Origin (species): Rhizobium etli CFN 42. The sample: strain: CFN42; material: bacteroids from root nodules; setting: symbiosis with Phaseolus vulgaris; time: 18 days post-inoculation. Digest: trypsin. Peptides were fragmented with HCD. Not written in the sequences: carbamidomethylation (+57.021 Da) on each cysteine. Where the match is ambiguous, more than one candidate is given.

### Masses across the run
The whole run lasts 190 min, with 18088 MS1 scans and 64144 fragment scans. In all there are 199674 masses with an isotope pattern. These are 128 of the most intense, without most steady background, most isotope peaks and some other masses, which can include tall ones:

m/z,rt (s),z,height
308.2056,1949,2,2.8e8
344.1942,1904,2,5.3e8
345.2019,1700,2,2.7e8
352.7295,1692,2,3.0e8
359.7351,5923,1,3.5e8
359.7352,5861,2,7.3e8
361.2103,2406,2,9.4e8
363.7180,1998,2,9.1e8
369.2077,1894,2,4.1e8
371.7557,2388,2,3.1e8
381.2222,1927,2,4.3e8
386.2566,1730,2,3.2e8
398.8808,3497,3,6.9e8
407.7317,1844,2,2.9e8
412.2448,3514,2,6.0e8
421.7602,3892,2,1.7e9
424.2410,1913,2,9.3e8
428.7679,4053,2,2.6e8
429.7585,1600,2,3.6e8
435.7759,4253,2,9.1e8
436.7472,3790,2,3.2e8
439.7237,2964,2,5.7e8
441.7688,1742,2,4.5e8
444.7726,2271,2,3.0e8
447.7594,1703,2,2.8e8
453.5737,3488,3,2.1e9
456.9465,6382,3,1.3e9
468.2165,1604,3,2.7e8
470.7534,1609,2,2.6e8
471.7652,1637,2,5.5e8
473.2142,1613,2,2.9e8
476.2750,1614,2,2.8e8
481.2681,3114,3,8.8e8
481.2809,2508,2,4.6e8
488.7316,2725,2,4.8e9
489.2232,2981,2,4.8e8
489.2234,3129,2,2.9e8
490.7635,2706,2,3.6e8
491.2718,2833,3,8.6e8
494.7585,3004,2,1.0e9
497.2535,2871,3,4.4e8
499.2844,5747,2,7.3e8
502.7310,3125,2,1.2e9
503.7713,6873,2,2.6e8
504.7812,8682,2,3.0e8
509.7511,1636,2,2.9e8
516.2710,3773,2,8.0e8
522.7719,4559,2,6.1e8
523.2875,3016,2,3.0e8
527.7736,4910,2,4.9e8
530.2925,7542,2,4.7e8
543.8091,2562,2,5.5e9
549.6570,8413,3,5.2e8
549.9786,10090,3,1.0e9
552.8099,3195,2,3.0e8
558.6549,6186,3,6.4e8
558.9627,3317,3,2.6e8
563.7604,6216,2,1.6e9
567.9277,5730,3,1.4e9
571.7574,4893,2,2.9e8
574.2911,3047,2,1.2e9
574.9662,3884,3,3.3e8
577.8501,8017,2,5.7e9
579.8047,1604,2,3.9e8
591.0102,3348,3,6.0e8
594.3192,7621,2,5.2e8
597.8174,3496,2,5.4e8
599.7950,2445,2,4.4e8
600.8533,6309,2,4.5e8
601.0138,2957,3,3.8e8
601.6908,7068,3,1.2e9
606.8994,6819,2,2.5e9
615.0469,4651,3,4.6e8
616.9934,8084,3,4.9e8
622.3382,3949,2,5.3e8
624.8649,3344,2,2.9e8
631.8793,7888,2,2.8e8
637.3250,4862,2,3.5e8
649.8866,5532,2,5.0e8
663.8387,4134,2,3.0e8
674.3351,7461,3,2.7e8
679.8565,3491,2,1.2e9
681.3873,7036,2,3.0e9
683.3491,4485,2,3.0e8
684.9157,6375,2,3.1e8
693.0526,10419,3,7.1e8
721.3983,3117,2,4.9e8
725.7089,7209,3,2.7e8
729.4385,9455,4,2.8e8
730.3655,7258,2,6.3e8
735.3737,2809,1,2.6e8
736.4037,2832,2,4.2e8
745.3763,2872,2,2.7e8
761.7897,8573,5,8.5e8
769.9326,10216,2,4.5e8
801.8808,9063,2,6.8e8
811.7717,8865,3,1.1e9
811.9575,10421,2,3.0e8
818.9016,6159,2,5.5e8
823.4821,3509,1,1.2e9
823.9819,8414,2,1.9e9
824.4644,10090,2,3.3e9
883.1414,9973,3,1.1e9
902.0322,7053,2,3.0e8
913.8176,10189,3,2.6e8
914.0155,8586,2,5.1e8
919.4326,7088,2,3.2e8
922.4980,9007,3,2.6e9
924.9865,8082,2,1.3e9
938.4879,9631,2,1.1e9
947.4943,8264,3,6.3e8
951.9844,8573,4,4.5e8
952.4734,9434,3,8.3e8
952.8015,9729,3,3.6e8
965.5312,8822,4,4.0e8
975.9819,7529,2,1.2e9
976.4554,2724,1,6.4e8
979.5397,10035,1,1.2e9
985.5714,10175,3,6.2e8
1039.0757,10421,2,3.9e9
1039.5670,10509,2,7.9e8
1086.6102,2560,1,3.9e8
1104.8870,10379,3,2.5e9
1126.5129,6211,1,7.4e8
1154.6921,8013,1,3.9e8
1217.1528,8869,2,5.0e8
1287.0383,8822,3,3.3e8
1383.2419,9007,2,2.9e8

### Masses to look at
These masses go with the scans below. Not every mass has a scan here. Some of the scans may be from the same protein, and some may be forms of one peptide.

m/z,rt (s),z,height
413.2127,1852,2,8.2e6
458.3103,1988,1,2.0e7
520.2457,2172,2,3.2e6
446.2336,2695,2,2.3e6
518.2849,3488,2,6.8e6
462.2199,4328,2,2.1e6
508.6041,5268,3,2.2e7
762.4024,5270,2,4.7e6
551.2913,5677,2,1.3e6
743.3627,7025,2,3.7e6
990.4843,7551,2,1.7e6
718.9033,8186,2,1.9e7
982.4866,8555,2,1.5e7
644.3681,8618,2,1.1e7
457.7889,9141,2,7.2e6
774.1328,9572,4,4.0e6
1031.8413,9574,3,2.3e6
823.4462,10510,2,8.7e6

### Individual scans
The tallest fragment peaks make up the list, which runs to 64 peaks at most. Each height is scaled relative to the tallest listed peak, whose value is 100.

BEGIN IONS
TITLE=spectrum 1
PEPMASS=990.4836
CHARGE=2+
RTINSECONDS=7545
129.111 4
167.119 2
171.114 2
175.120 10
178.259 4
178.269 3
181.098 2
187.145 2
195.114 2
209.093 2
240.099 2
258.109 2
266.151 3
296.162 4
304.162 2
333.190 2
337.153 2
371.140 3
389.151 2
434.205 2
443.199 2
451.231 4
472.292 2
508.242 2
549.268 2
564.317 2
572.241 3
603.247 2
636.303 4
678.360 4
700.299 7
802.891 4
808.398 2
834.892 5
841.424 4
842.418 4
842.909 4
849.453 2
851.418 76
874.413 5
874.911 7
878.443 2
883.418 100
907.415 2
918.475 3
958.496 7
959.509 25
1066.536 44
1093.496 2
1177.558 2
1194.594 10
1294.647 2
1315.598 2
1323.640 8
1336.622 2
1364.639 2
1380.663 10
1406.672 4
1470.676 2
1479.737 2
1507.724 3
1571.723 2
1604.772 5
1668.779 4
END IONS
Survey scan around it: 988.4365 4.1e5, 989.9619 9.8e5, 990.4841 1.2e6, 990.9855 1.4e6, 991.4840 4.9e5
Marked peaks: internal PP-CO at 167.119; y1 at 175.120; a2 at 187.145; internal PP at 195.114; internal EQ-H2O at 240.099; internal EQ at 258.109; internal TPP at 296.162; y2 at 304.162; y3-NH3 at 434.205; internal PPTM[Oxidation] at 443.199; y3 at 451.231; y4 at 564.317; internal PPTM[Oxidation]E at 572.241; internal PTM[Oxidation]EQ at 603.247; y5 at 678.360; internal PPTM[Oxidation]EQ at 700.299; y13-CH4SO++ at 802.891; y13++ at 834.892; y6 at 841.424; y14-CH4SO++ at 851.418; y14-H2O++ at 874.413; y14-NH3++ at 874.911; y14++ at 883.418; y8 at 1066.536; y9 at 1194.594; y10 at 1323.640; y11-CH4SO at 1406.672; y11 at 1470.676; y12-CH4SO at 1507.724; y12 at 1571.723; y13-CH4SO at 1604.772; y13 at 1668.779
Putative peptide: LTPPTM[Oxidation]EQPQYNIFER (0.65) or ITPPTM[Oxidation]EQPQYNIFER (0.35)
Leucine and isoleucine cannot be told apart here.
Source protein: Probable voltage-gated potassium channel beta subunit protein (RHE_CH01950, Q2K8V0)

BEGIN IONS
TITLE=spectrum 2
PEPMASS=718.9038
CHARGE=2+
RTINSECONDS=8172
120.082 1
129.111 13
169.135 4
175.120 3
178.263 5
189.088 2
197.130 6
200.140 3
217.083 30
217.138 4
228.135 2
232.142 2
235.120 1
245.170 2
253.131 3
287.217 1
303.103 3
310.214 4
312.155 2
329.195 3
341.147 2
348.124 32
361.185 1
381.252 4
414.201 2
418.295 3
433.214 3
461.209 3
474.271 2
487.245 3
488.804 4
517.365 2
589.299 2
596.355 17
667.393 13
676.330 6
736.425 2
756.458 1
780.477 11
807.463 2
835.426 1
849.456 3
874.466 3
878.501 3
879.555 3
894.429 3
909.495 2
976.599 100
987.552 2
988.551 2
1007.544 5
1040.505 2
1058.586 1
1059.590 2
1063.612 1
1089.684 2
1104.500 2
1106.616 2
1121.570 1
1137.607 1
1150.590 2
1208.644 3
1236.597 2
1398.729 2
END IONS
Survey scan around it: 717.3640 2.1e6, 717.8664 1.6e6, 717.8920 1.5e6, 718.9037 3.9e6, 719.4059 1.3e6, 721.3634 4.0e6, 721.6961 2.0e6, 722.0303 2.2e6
Marked peaks: internal PV-CO at 169.135; y1 at 175.120; a2 at 189.088; internal PV at 197.130; b2 at 217.083; y2 at 232.142; internal IPV at 310.214; y3 at 329.195; b3 at 348.124; internal PVIA at 381.252; a4 at 433.214; b4 at 461.209; y10++ at 488.804; y6 at 596.355; y7 at 667.393; y8 at 780.477; y10 at 976.599; y11 at 1089.684
Putative peptide: SEMIPVIAPVAPGR (0.99)
Source protein: Acetylglutamate kinase (argB, Q2KD36)

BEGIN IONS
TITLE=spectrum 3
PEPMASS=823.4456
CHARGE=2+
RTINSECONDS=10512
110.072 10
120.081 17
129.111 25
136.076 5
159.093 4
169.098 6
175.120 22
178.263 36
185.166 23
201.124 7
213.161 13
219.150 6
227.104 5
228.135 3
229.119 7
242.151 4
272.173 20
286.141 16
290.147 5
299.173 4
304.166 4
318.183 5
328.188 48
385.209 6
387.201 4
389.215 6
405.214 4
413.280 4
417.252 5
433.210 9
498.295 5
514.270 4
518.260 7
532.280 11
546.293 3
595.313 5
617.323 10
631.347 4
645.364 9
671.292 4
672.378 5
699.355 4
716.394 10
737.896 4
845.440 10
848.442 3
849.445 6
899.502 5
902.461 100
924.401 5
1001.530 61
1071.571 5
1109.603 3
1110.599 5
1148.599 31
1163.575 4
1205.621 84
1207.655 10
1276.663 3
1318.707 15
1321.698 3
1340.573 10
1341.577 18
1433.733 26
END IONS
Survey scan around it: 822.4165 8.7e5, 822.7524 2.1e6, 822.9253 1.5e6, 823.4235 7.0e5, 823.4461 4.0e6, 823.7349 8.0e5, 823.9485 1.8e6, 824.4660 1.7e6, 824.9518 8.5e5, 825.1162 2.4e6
Marked peaks: imm F at 120.081; y1 at 175.120; a2 at 185.166; internal LD-CO at 201.124; b2 at 213.161; internal LD at 229.119; internal DLG at 286.141; y2 at 290.147; internal GFV at 304.166; internal LGF at 318.183; b3 at 328.188; internal VGEV at 385.209; y3 at 389.215; internal LGFV at 417.252; internal DLGF at 433.210; b5 at 498.295; y4 at 518.260; y5 at 617.323; b6 at 645.364; y6 at 716.394; y7 at 845.440; y8 at 902.461; y9 at 1001.530; y10 at 1148.599; y11 at 1205.621; y12 at 1318.707; y13 at 1433.733
Putative peptide: VLDLGFVGEVVEVDR (0.99)
Source protein: Acetylglutamate kinase (argB, Q2KD36)

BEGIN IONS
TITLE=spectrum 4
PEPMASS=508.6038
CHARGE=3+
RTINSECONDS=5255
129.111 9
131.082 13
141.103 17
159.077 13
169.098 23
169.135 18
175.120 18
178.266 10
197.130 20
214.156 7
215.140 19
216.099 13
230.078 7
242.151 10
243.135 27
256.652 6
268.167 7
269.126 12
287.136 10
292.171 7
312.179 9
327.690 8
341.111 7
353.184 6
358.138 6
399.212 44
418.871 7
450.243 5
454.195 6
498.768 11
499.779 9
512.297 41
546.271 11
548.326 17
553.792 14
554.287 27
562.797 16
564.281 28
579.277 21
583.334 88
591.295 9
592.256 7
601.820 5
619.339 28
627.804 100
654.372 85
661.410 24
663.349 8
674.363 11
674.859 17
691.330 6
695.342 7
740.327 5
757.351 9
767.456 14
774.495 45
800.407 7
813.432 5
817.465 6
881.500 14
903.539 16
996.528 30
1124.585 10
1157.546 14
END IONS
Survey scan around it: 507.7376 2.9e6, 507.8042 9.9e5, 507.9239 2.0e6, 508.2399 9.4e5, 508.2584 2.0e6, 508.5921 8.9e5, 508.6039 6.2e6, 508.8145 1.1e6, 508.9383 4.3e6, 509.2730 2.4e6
Marked peaks: a2 at 131.082; b2 at 159.077; y1 at 175.120; internal QL-CO at 214.156; internal SQ at 216.099; internal DN at 230.078; internal QL at 242.151; y4++ at 256.652; b3-H2O at 269.126; b3 at 287.136; y5++ at 292.171; y2 at 312.179; y6++ at 327.690; internal QDN at 358.138; y3 at 399.212; y9++ at 498.768; y4 at 512.297; y10-H2O++ at 553.792; y10-NH3++ at 554.287; y10++ at 562.797; y5 at 583.334; y11++ at 619.339; y6 at 654.372; y12-H2O++ at 674.363; y12-NH3++ at 674.859; b7-NH3 at 740.327; b7 at 757.351; y7 at 767.456; y8 at 881.500; y9 at 996.528; y10 at 1124.585
Putative peptide: ASQLQDNLAALSHR (0.99)
Source protein: Probable voltage-gated potassium channel beta subunit protein (RHE_CH01950, Q2K8V0)

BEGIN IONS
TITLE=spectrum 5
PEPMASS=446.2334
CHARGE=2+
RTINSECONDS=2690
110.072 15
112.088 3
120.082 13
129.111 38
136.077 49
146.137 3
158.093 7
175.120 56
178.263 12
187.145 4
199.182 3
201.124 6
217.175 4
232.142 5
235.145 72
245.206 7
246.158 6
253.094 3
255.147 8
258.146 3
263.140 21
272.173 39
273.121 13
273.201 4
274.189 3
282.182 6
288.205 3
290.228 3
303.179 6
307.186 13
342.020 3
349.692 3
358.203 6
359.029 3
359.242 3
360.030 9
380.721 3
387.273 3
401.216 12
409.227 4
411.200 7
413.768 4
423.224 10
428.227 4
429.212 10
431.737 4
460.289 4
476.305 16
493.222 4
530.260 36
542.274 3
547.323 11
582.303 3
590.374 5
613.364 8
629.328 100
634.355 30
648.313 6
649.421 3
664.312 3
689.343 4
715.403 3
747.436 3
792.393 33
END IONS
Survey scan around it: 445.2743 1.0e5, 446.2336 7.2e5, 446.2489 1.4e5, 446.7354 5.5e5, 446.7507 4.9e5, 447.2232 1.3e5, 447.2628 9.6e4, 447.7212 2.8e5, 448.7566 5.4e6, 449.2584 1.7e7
Marked peaks: imm R-NH3 at 112.088; imm Y at 136.077; y1-NH3 at 158.093; y1 at 175.120; a2 at 235.145; y2-NH3 at 255.147; b2 at 263.140; y2 at 272.173; y3 at 401.216; y4 at 530.260; y5 at 629.328; y6 at 792.393
Putative peptide: VYVEEPR (0.99)
Source protein: Lectin-like protein BA14k (RHE_CH03006, Q2K5W3)

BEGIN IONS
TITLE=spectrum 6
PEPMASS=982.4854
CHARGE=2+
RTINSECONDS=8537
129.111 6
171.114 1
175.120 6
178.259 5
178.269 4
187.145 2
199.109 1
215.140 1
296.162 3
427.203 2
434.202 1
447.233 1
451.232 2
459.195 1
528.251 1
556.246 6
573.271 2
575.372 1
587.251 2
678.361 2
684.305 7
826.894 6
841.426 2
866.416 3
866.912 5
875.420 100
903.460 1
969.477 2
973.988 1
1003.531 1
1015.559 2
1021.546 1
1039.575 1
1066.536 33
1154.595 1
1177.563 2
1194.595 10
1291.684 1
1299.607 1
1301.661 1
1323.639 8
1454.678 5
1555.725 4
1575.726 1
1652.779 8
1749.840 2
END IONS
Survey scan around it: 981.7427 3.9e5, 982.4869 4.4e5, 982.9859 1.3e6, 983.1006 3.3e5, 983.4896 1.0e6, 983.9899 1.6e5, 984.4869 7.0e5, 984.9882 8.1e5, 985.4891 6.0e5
Marked peaks: internal TP-CO at 171.114; y1 at 175.120; a2 at 187.145; internal TP at 199.109; b2 at 215.140; internal TPP at 296.162; internal PPTM at 427.203; y3-NH3 at 434.202; y3 at 451.232; internal PTME at 459.195; internal PPTME at 556.246; internal PTMEQ at 587.251; y5 at 678.361; internal PPTMEQ at 684.305; y13++ at 826.894; y6 at 841.426; y14-H2O++ at 866.416; y14-NH3++ at 866.912; y14++ at 875.420; y7 at 969.477; y8 at 1066.536; y9-NH3 at 1177.563; y9 at 1194.595; y10 at 1323.639; y11 at 1454.678; y12 at 1555.725; y13 at 1652.779; y14 at 1749.840
Putative peptide: LTPPTMEQPQYNIFER (0.65) or ITPPTMEQPQYNIFER (0.35)
Leucine and isoleucine cannot be told apart here.
Source protein: Probable voltage-gated potassium channel beta subunit protein (RHE_CH01950, Q2K8V0)

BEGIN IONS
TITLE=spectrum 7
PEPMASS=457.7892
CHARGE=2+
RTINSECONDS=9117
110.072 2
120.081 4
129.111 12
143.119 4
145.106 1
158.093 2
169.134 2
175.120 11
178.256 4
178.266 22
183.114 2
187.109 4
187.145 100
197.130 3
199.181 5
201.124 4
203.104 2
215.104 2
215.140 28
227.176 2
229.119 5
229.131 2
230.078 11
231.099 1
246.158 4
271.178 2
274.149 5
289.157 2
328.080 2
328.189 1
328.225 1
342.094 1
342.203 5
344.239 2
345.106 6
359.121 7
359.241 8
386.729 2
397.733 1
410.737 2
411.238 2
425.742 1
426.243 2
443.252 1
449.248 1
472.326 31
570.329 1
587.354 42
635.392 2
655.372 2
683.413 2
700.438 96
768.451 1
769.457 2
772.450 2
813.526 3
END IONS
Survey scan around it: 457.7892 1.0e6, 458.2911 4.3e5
Marked peaks: y1-NH3 at 158.093; y1 at 175.120; a2 at 187.145; b2-H2O at 197.130; internal LL-CO at 199.181; internal LD-CO at 201.124; b2 at 215.140; internal LL at 227.176; internal LD at 229.119; y2-NH3 at 229.131; y2 at 246.158; b3 at 328.225; internal LLD at 342.203; y3 at 359.241; b4 at 443.252; y4 at 472.326; y5-NH3 at 570.329; y5 at 587.354; y6-NH3 at 683.413; y6 at 700.438; y7 at 813.526
Putative peptide: TLLDLLAR (0.99)
Source protein: Acetylglutamate kinase (argB, Q2KD36)

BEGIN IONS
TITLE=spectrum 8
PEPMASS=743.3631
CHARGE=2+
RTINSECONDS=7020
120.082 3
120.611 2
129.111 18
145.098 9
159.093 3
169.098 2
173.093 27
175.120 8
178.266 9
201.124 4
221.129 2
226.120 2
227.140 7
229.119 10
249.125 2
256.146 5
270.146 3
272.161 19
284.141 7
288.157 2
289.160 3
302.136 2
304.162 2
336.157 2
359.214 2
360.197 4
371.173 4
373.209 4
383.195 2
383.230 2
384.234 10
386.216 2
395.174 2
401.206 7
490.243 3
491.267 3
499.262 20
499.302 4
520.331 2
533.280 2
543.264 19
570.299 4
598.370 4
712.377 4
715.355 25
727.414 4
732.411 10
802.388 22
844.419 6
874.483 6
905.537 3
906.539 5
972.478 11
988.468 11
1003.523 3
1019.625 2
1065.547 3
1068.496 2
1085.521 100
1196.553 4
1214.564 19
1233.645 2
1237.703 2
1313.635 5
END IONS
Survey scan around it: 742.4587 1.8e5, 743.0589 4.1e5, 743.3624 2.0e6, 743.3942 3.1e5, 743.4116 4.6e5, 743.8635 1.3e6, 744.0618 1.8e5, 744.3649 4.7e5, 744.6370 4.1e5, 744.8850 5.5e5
Marked peaks: a2 at 145.098; imm W at 159.093; b2 at 173.093; y1 at 175.120; internal VE-CO at 201.124; internal PQ at 226.120; internal VE at 229.119; internal PW-CO at 256.146; b3 at 272.161; internal PW at 284.141; y2 at 304.162; internal PWS at 371.173; a4 at 373.209; b4-H2O at 383.195; b4 at 401.206; y3 at 490.243; y8++ at 543.264; y5 at 715.355; y6 at 802.388; y7 at 988.468; y8-NH3 at 1068.496; y8 at 1085.521; y9-H2O at 1196.553; y9 at 1214.564; y10 at 1313.635
Putative peptide: TAVEPWSPQWER (0.99)
Source protein: Lectin-like protein BA14k (RHE_CH03006, Q2K5W3)

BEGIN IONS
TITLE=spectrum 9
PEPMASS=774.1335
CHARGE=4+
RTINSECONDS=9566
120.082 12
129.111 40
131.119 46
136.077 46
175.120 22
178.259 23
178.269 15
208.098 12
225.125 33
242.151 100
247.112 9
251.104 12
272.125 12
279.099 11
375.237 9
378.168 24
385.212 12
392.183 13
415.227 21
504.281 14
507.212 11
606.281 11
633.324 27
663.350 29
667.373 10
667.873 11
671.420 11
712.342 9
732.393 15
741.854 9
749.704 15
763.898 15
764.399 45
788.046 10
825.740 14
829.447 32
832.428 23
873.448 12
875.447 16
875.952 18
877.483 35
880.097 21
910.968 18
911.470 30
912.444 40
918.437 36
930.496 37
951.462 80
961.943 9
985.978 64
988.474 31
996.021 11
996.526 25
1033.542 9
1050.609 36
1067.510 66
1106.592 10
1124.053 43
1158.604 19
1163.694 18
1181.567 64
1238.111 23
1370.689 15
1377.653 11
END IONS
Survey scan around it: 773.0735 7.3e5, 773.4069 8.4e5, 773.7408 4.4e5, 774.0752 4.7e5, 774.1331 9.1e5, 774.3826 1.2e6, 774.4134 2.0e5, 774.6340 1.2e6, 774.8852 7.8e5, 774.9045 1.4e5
Marked peaks: imm F at 120.082; imm Y at 136.077; y1 at 175.120; b2-NH3 at 225.125; b2 at 242.151; internal DY-CO at 251.104; internal DY at 279.099; y3 at 375.237; internal VDY at 378.168; internal DYL at 392.183; y7++ at 415.227; y4 at 504.281; internal DYLD at 507.212; y5 at 633.324; b6 at 732.393; y18+++ at 749.704; y13++ at 763.898; b19+++ at 788.046; y20+++ at 825.740; y7 at 829.447; y14++ at 832.428; y21+++ at 880.097; y15++ at 912.444; y22+++ at 918.437; y8 at 930.496; y23+++ at 951.462; y16++ at 985.978; y17++ at 1067.510; y18++ at 1124.053; y10 at 1158.604; b19++ at 1181.567; y20++ at 1238.111; y12 at 1370.689
Putative peptide: LQVDYLDLYFCHRPDIDTPVEETVR (0.99)
Source protein: Probable voltage-gated potassium channel beta subunit protein (RHE_CH01950, Q2K8V0)

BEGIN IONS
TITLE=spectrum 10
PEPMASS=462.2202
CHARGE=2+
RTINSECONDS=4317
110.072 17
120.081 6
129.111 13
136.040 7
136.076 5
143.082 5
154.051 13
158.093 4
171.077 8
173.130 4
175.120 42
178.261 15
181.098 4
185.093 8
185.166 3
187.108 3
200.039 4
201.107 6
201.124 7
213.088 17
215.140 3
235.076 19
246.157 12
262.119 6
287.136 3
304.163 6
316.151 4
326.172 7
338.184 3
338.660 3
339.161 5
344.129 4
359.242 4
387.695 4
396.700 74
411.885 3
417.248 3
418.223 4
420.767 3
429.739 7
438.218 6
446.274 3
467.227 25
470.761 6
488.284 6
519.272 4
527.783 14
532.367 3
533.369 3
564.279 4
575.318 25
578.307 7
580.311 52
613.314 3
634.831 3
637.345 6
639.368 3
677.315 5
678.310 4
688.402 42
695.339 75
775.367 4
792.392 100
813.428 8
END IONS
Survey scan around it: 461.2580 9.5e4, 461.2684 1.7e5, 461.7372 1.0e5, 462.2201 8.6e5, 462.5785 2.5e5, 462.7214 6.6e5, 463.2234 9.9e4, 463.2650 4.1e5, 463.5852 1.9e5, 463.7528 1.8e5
Marked peaks: imm Y at 136.076; y1-NH3 at 158.093; y1 at 175.120; internal PD-CO at 185.093; a2 at 201.107; internal PD at 213.088; y2-NH3 at 287.136; y2 at 304.163; internal PDL at 326.172; b3 at 344.129; y6-H2O++ at 387.695; y6++ at 396.700; y3 at 467.227; y4 at 580.311; y5-NH3 at 678.310; y5 at 695.339; y6-NH3 at 775.367; y6 at 792.392
Putative peptide: MPDLYER (0.99)
Source protein: Ubiquinol-cytochrome c chaperone protein (NXC12_CH01582, A0AAN1BE86)

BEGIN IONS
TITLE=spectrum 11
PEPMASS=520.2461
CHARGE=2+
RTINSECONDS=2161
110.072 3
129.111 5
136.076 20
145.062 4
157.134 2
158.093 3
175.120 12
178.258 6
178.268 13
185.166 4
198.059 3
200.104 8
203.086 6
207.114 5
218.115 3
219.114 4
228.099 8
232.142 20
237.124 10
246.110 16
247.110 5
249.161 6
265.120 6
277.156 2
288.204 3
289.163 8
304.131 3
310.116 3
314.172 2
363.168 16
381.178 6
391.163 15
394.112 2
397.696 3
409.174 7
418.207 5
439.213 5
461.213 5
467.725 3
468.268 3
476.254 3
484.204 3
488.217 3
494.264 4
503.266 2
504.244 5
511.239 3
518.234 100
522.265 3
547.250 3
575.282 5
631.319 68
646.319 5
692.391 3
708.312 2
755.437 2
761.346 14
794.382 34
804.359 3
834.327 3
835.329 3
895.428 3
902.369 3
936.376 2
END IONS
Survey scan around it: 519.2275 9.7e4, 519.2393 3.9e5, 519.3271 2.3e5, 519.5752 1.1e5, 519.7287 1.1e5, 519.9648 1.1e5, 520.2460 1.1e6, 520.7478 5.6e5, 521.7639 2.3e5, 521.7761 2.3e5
Marked peaks: imm Y at 136.076; b2 at 145.062; y1-NH3 at 158.093; y1 at 175.120; a3 at 218.115; b3-H2O at 228.099; y2 at 232.142; internal TY-CO at 237.124; b3 at 246.110; internal TY-H2O at 247.110; internal YI-CO at 249.161; internal TY at 265.120; internal YI at 277.156; a4 at 381.178; b4-H2O at 391.163; y7++ at 397.696; b4 at 409.174; y8-H2O++ at 439.213; y4 at 461.213; y9-H2O++ at 467.725; b5-H2O at 504.244; p-H2O++ at 511.239; y5 at 518.234; y6 at 631.319; y7 at 794.382; y8 at 895.428
Putative peptide: SGTYIGNDGR (0.99)
Source protein: Lectin-like protein BA14k (RHE_CH03006, Q2K5W3)

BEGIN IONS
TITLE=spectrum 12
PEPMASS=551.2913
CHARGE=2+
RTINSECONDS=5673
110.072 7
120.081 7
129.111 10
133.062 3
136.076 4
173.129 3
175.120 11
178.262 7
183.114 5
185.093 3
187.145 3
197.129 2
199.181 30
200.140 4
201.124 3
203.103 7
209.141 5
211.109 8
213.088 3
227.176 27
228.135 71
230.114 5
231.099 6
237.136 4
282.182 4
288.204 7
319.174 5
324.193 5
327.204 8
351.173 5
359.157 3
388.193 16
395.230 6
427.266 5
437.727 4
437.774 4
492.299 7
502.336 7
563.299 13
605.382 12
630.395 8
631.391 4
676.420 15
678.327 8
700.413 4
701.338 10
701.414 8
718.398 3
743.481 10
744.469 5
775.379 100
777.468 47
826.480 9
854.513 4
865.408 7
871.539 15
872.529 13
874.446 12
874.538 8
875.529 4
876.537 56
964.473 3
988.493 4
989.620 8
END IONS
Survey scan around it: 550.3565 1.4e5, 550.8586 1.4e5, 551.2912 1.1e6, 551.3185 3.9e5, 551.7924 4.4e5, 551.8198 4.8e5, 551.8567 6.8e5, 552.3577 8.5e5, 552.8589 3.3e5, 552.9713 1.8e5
Marked peaks: y1 at 175.120; a2 at 200.140; b2-NH3 at 211.109; b2 at 228.135; b3 at 327.204; y7++ at 388.193; y8++ at 437.727; y5 at 563.299; y6 at 678.327; y7 at 775.379; y8 at 874.446; y9 at 988.493
Putative peptide: LNVPDTVMGR (0.99)
Source protein: Ubiquinol-cytochrome c chaperone protein (NXC12_CH01582, A0AAN1BE86)

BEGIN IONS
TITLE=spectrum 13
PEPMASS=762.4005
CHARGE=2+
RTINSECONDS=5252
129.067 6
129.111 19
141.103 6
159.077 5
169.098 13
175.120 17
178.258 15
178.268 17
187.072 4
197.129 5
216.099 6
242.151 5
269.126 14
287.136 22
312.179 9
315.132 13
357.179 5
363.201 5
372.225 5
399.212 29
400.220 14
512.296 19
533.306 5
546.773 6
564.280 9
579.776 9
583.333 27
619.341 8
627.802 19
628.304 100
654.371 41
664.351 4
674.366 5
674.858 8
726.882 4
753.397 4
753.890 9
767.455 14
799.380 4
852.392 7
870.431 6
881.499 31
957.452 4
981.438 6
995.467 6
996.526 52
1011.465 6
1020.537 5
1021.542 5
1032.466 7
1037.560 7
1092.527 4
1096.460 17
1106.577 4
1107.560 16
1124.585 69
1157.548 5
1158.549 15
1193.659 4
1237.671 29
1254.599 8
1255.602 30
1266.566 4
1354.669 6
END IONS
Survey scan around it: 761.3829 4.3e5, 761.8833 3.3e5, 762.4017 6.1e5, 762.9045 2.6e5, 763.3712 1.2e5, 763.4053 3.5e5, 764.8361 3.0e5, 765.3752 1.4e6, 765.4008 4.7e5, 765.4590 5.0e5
The same neutral mass as scan 4, in a different charge state and at about the same time. Recurring here: scan 4's y4, y5, y6, y7, y8, y9, y10 and y11++.
Marked peaks: b2 at 159.077; y1 at 175.120; internal SQ at 216.099; internal QL at 242.151; b3-H2O at 269.126; b3 at 287.136; y2 at 312.179; internal LQD at 357.179; a4 at 372.225; y3 at 399.212; b4 at 400.220; y4 at 512.296; y5 at 583.333; y11++ at 619.341; y6 at 654.371; y12-H2O++ at 674.366; y12-NH3++ at 674.858; y13++ at 726.882; p-H2O++ at 753.397; p-NH3++ at 753.890; y7 at 767.455; b8 at 870.431; y8 at 881.499; y9 at 996.526; y10-H2O at 1106.577; y10 at 1124.585; y11 at 1237.671
Putative peptide: ASQLQDNLAALSHR (0.99)
Source protein: Probable voltage-gated potassium channel beta subunit protein (RHE_CH01950, Q2K8V0)

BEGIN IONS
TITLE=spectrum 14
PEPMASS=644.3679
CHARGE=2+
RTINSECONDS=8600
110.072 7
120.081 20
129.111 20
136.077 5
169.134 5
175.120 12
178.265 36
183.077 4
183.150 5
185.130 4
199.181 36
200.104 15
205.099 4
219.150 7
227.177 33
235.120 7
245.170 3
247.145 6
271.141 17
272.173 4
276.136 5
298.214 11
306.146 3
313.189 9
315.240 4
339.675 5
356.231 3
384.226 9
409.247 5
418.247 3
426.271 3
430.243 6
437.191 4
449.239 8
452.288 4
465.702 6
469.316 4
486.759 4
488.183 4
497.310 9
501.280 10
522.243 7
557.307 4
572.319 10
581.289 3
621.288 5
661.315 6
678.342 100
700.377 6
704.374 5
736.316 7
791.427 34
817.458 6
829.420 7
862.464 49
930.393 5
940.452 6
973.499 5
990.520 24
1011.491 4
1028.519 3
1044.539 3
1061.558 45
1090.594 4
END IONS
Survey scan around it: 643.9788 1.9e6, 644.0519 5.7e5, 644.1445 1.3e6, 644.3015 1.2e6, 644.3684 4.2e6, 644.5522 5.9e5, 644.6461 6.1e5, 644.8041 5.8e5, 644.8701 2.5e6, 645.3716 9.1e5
Marked peaks: imm F at 120.081; y1 at 175.120; internal LA at 185.130; a2 at 199.181; internal AQ at 200.104; b2 at 227.177; internal AQA at 271.141; b3 at 298.214; internal LAQ at 313.189; y5++ at 339.675; internal LAQA at 384.226; b4-NH3 at 409.247; b4 at 426.271; a5 at 469.316; b5 at 497.310; y4 at 581.289; y5-NH3 at 661.315; y5 at 678.342; y6 at 791.427; y7 at 862.464; y8-NH3 at 973.499; y8 at 990.520; y9-NH3 at 1044.539; y9 at 1061.558
Putative peptide: LLAQALPFMQR (0.99)
Source protein: Acetylglutamate kinase (argB, Q2KD36)

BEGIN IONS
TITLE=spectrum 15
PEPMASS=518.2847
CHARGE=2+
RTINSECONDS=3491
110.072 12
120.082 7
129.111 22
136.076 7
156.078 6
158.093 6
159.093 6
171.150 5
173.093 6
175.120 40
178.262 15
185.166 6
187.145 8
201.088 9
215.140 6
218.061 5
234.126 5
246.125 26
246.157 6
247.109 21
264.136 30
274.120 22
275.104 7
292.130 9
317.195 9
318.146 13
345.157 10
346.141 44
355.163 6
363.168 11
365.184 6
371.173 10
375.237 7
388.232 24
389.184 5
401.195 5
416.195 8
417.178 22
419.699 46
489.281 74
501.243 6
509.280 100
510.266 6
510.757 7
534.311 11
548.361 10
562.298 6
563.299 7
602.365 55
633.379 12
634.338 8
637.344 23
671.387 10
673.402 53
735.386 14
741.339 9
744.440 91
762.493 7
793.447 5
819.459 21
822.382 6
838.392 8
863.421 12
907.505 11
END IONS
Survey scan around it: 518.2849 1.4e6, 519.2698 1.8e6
Marked peaks: imm Y at 136.076; y1-NH3 at 158.093; internal TA at 173.093; y1 at 175.120; internal LT-CO at 187.145; internal LT at 215.140; y2 at 246.157; a2 at 264.136; b2-H2O at 274.120; b2-NH3 at 275.104; b2 at 292.130; y3 at 317.195; b3-H2O at 345.157; b3-NH3 at 346.141; b3 at 363.168; y4 at 388.232; b4-H2O at 416.195; b4-NH3 at 417.178; y5 at 489.281; p-H2O++ at 509.280; y6 at 602.365; y7 at 673.402; y8 at 744.440; y9 at 907.505
Putative peptide: QYAALTAAAR (0.99)
Source protein: Ubiquinol-cytochrome c chaperone protein (NXC12_CH01582, A0AAN1BE86)

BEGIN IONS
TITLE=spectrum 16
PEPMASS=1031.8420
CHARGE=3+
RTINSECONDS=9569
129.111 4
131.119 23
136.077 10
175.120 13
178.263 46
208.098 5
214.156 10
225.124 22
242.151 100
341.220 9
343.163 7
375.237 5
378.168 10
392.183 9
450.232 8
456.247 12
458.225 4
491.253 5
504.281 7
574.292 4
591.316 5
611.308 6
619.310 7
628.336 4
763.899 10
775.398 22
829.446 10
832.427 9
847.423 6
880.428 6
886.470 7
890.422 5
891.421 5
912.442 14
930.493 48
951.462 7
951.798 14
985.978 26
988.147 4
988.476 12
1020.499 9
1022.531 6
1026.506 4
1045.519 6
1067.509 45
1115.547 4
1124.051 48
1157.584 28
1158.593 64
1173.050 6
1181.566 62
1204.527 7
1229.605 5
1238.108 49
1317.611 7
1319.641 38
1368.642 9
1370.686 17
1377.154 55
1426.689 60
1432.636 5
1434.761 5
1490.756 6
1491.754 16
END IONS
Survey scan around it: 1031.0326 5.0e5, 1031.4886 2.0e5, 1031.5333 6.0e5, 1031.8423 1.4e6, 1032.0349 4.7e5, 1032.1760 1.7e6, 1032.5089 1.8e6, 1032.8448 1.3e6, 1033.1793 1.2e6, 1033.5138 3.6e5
Same neutral mass as scan 9, at another charge and at about the same time. Shared peaks include scan 9's y13++, y14++, y15++, y16++, y17++, y18++, y20++ and y23+++.
Marked peaks: imm Y at 136.077; y1 at 175.120; a2 at 214.156; b2-NH3 at 225.124; b2 at 242.151; b3 at 341.220; internal QVD at 343.163; y3 at 375.237; internal VDY at 378.168; internal DYL at 392.183; b4 at 456.247; internal VDYL at 491.253; y4 at 504.281; a5 at 591.316; b5 at 619.310; y13++ at 763.899; y7 at 829.446; y14++ at 832.427; b7 at 847.423; y15++ at 912.442; y8 at 930.493; y23+++ at 951.462; y23+++ isotope at 951.798; y16++ at 985.978; y9 at 1045.519; y17++ at 1067.509; y18-NH3++ at 1115.547; y18++ at 1124.051; b19-NH3++ at 1173.050; b19++ at 1181.566; y20-NH3++ at 1229.605; y20++ at 1238.108; y21++ at 1319.641; y22-NH3++ at 1368.642; y12 at 1370.686; y22++ at 1377.154; y23++ at 1426.689
Putative peptide: LQVDYLDLYFCHRPDIDTPVEETVR (0.99)
Source protein: Probable voltage-gated potassium channel beta subunit protein (RHE_CH01950, Q2K8V0)

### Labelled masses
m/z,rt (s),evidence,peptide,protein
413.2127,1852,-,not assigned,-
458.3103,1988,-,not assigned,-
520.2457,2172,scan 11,SGTYIGNDGR,Lectin-like protein BA14k (Q2K5W3)
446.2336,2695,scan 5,VYVEEPR,Lectin-like protein BA14k (Q2K5W3)
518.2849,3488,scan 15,QYAALTAAAR,Ubiquinol-cytochrome c chaperone protein (A0AAN1BE86)
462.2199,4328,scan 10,MPDLYER,Ubiquinol-cytochrome c chaperone protein (A0AAN1BE86)
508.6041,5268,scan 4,ASQLQDNLAALSHR,Probable voltage-gated potassium channel beta subunit protein (Q2K8V0)
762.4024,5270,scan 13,ASQLQDNLAALSHR,Probable voltage-gated potassium channel beta subunit protein (Q2K8V0)
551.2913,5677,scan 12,LNVPDTVMGR,Ubiquinol-cytochrome c chaperone protein (A0AAN1BE86)
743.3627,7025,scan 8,TAVEPWSPQWER,Lectin-like protein BA14k (Q2K5W3)
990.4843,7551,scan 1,LTPPTM[Oxidation]EQPQYNIFER (I or L uncertain),Probable voltage-gated potassium channel beta subunit protein (Q2K8V0)
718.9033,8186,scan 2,SEMIPVIAPVAPGR,argB
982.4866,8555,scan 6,LTPPTMEQPQYNIFER (I or L uncertain),Probable voltage-gated potassium channel beta subunit protein (Q2K8V0)
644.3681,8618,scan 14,LLAQALPFMQR,argB
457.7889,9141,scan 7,TLLDLLAR,argB
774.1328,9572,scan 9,LQVDYLDLYFCHRPDIDTPVEETVR,Probable voltage-gated potassium channel beta subunit protein (Q2K8V0)
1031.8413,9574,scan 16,LQVDYLDLYFCHRPDIDTPVEETVR,Probable voltage-gated potassium channel beta subunit protein (Q2K8V0)
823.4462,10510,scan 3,VLDLGFVGEVVEVDR,argB

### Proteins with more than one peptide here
- Scans 1, 4, 6, 9, 13 and 16: 3 peptides of Probable voltage-gated potassium channel beta subunit protein (RHE_CH01950, Q2K8V0). These scans cover residues 111-135, 171-186 and 291-304 of its 329 residues.
- Scans 2, 3, 7 and 14: 4 peptides of Acetylglutamate kinase (argB, Q2KD36). These scans cover residues 12-22 and 151-187 of its 295 residues.
- Scans 5, 8 and 11: 3 peptides of Lectin-like protein BA14k (RHE_CH03006, Q2K5W3). These scans cover residues 91-97, 110-121 and 134-143 of its 150 residues.
- Scans 10, 12 and 15: 3 peptides of Ubiquinol-cytochrome c chaperone protein (NXC12_CH01582, A0AAN1BE86). These scans cover residues 19-45 of its 177 residues.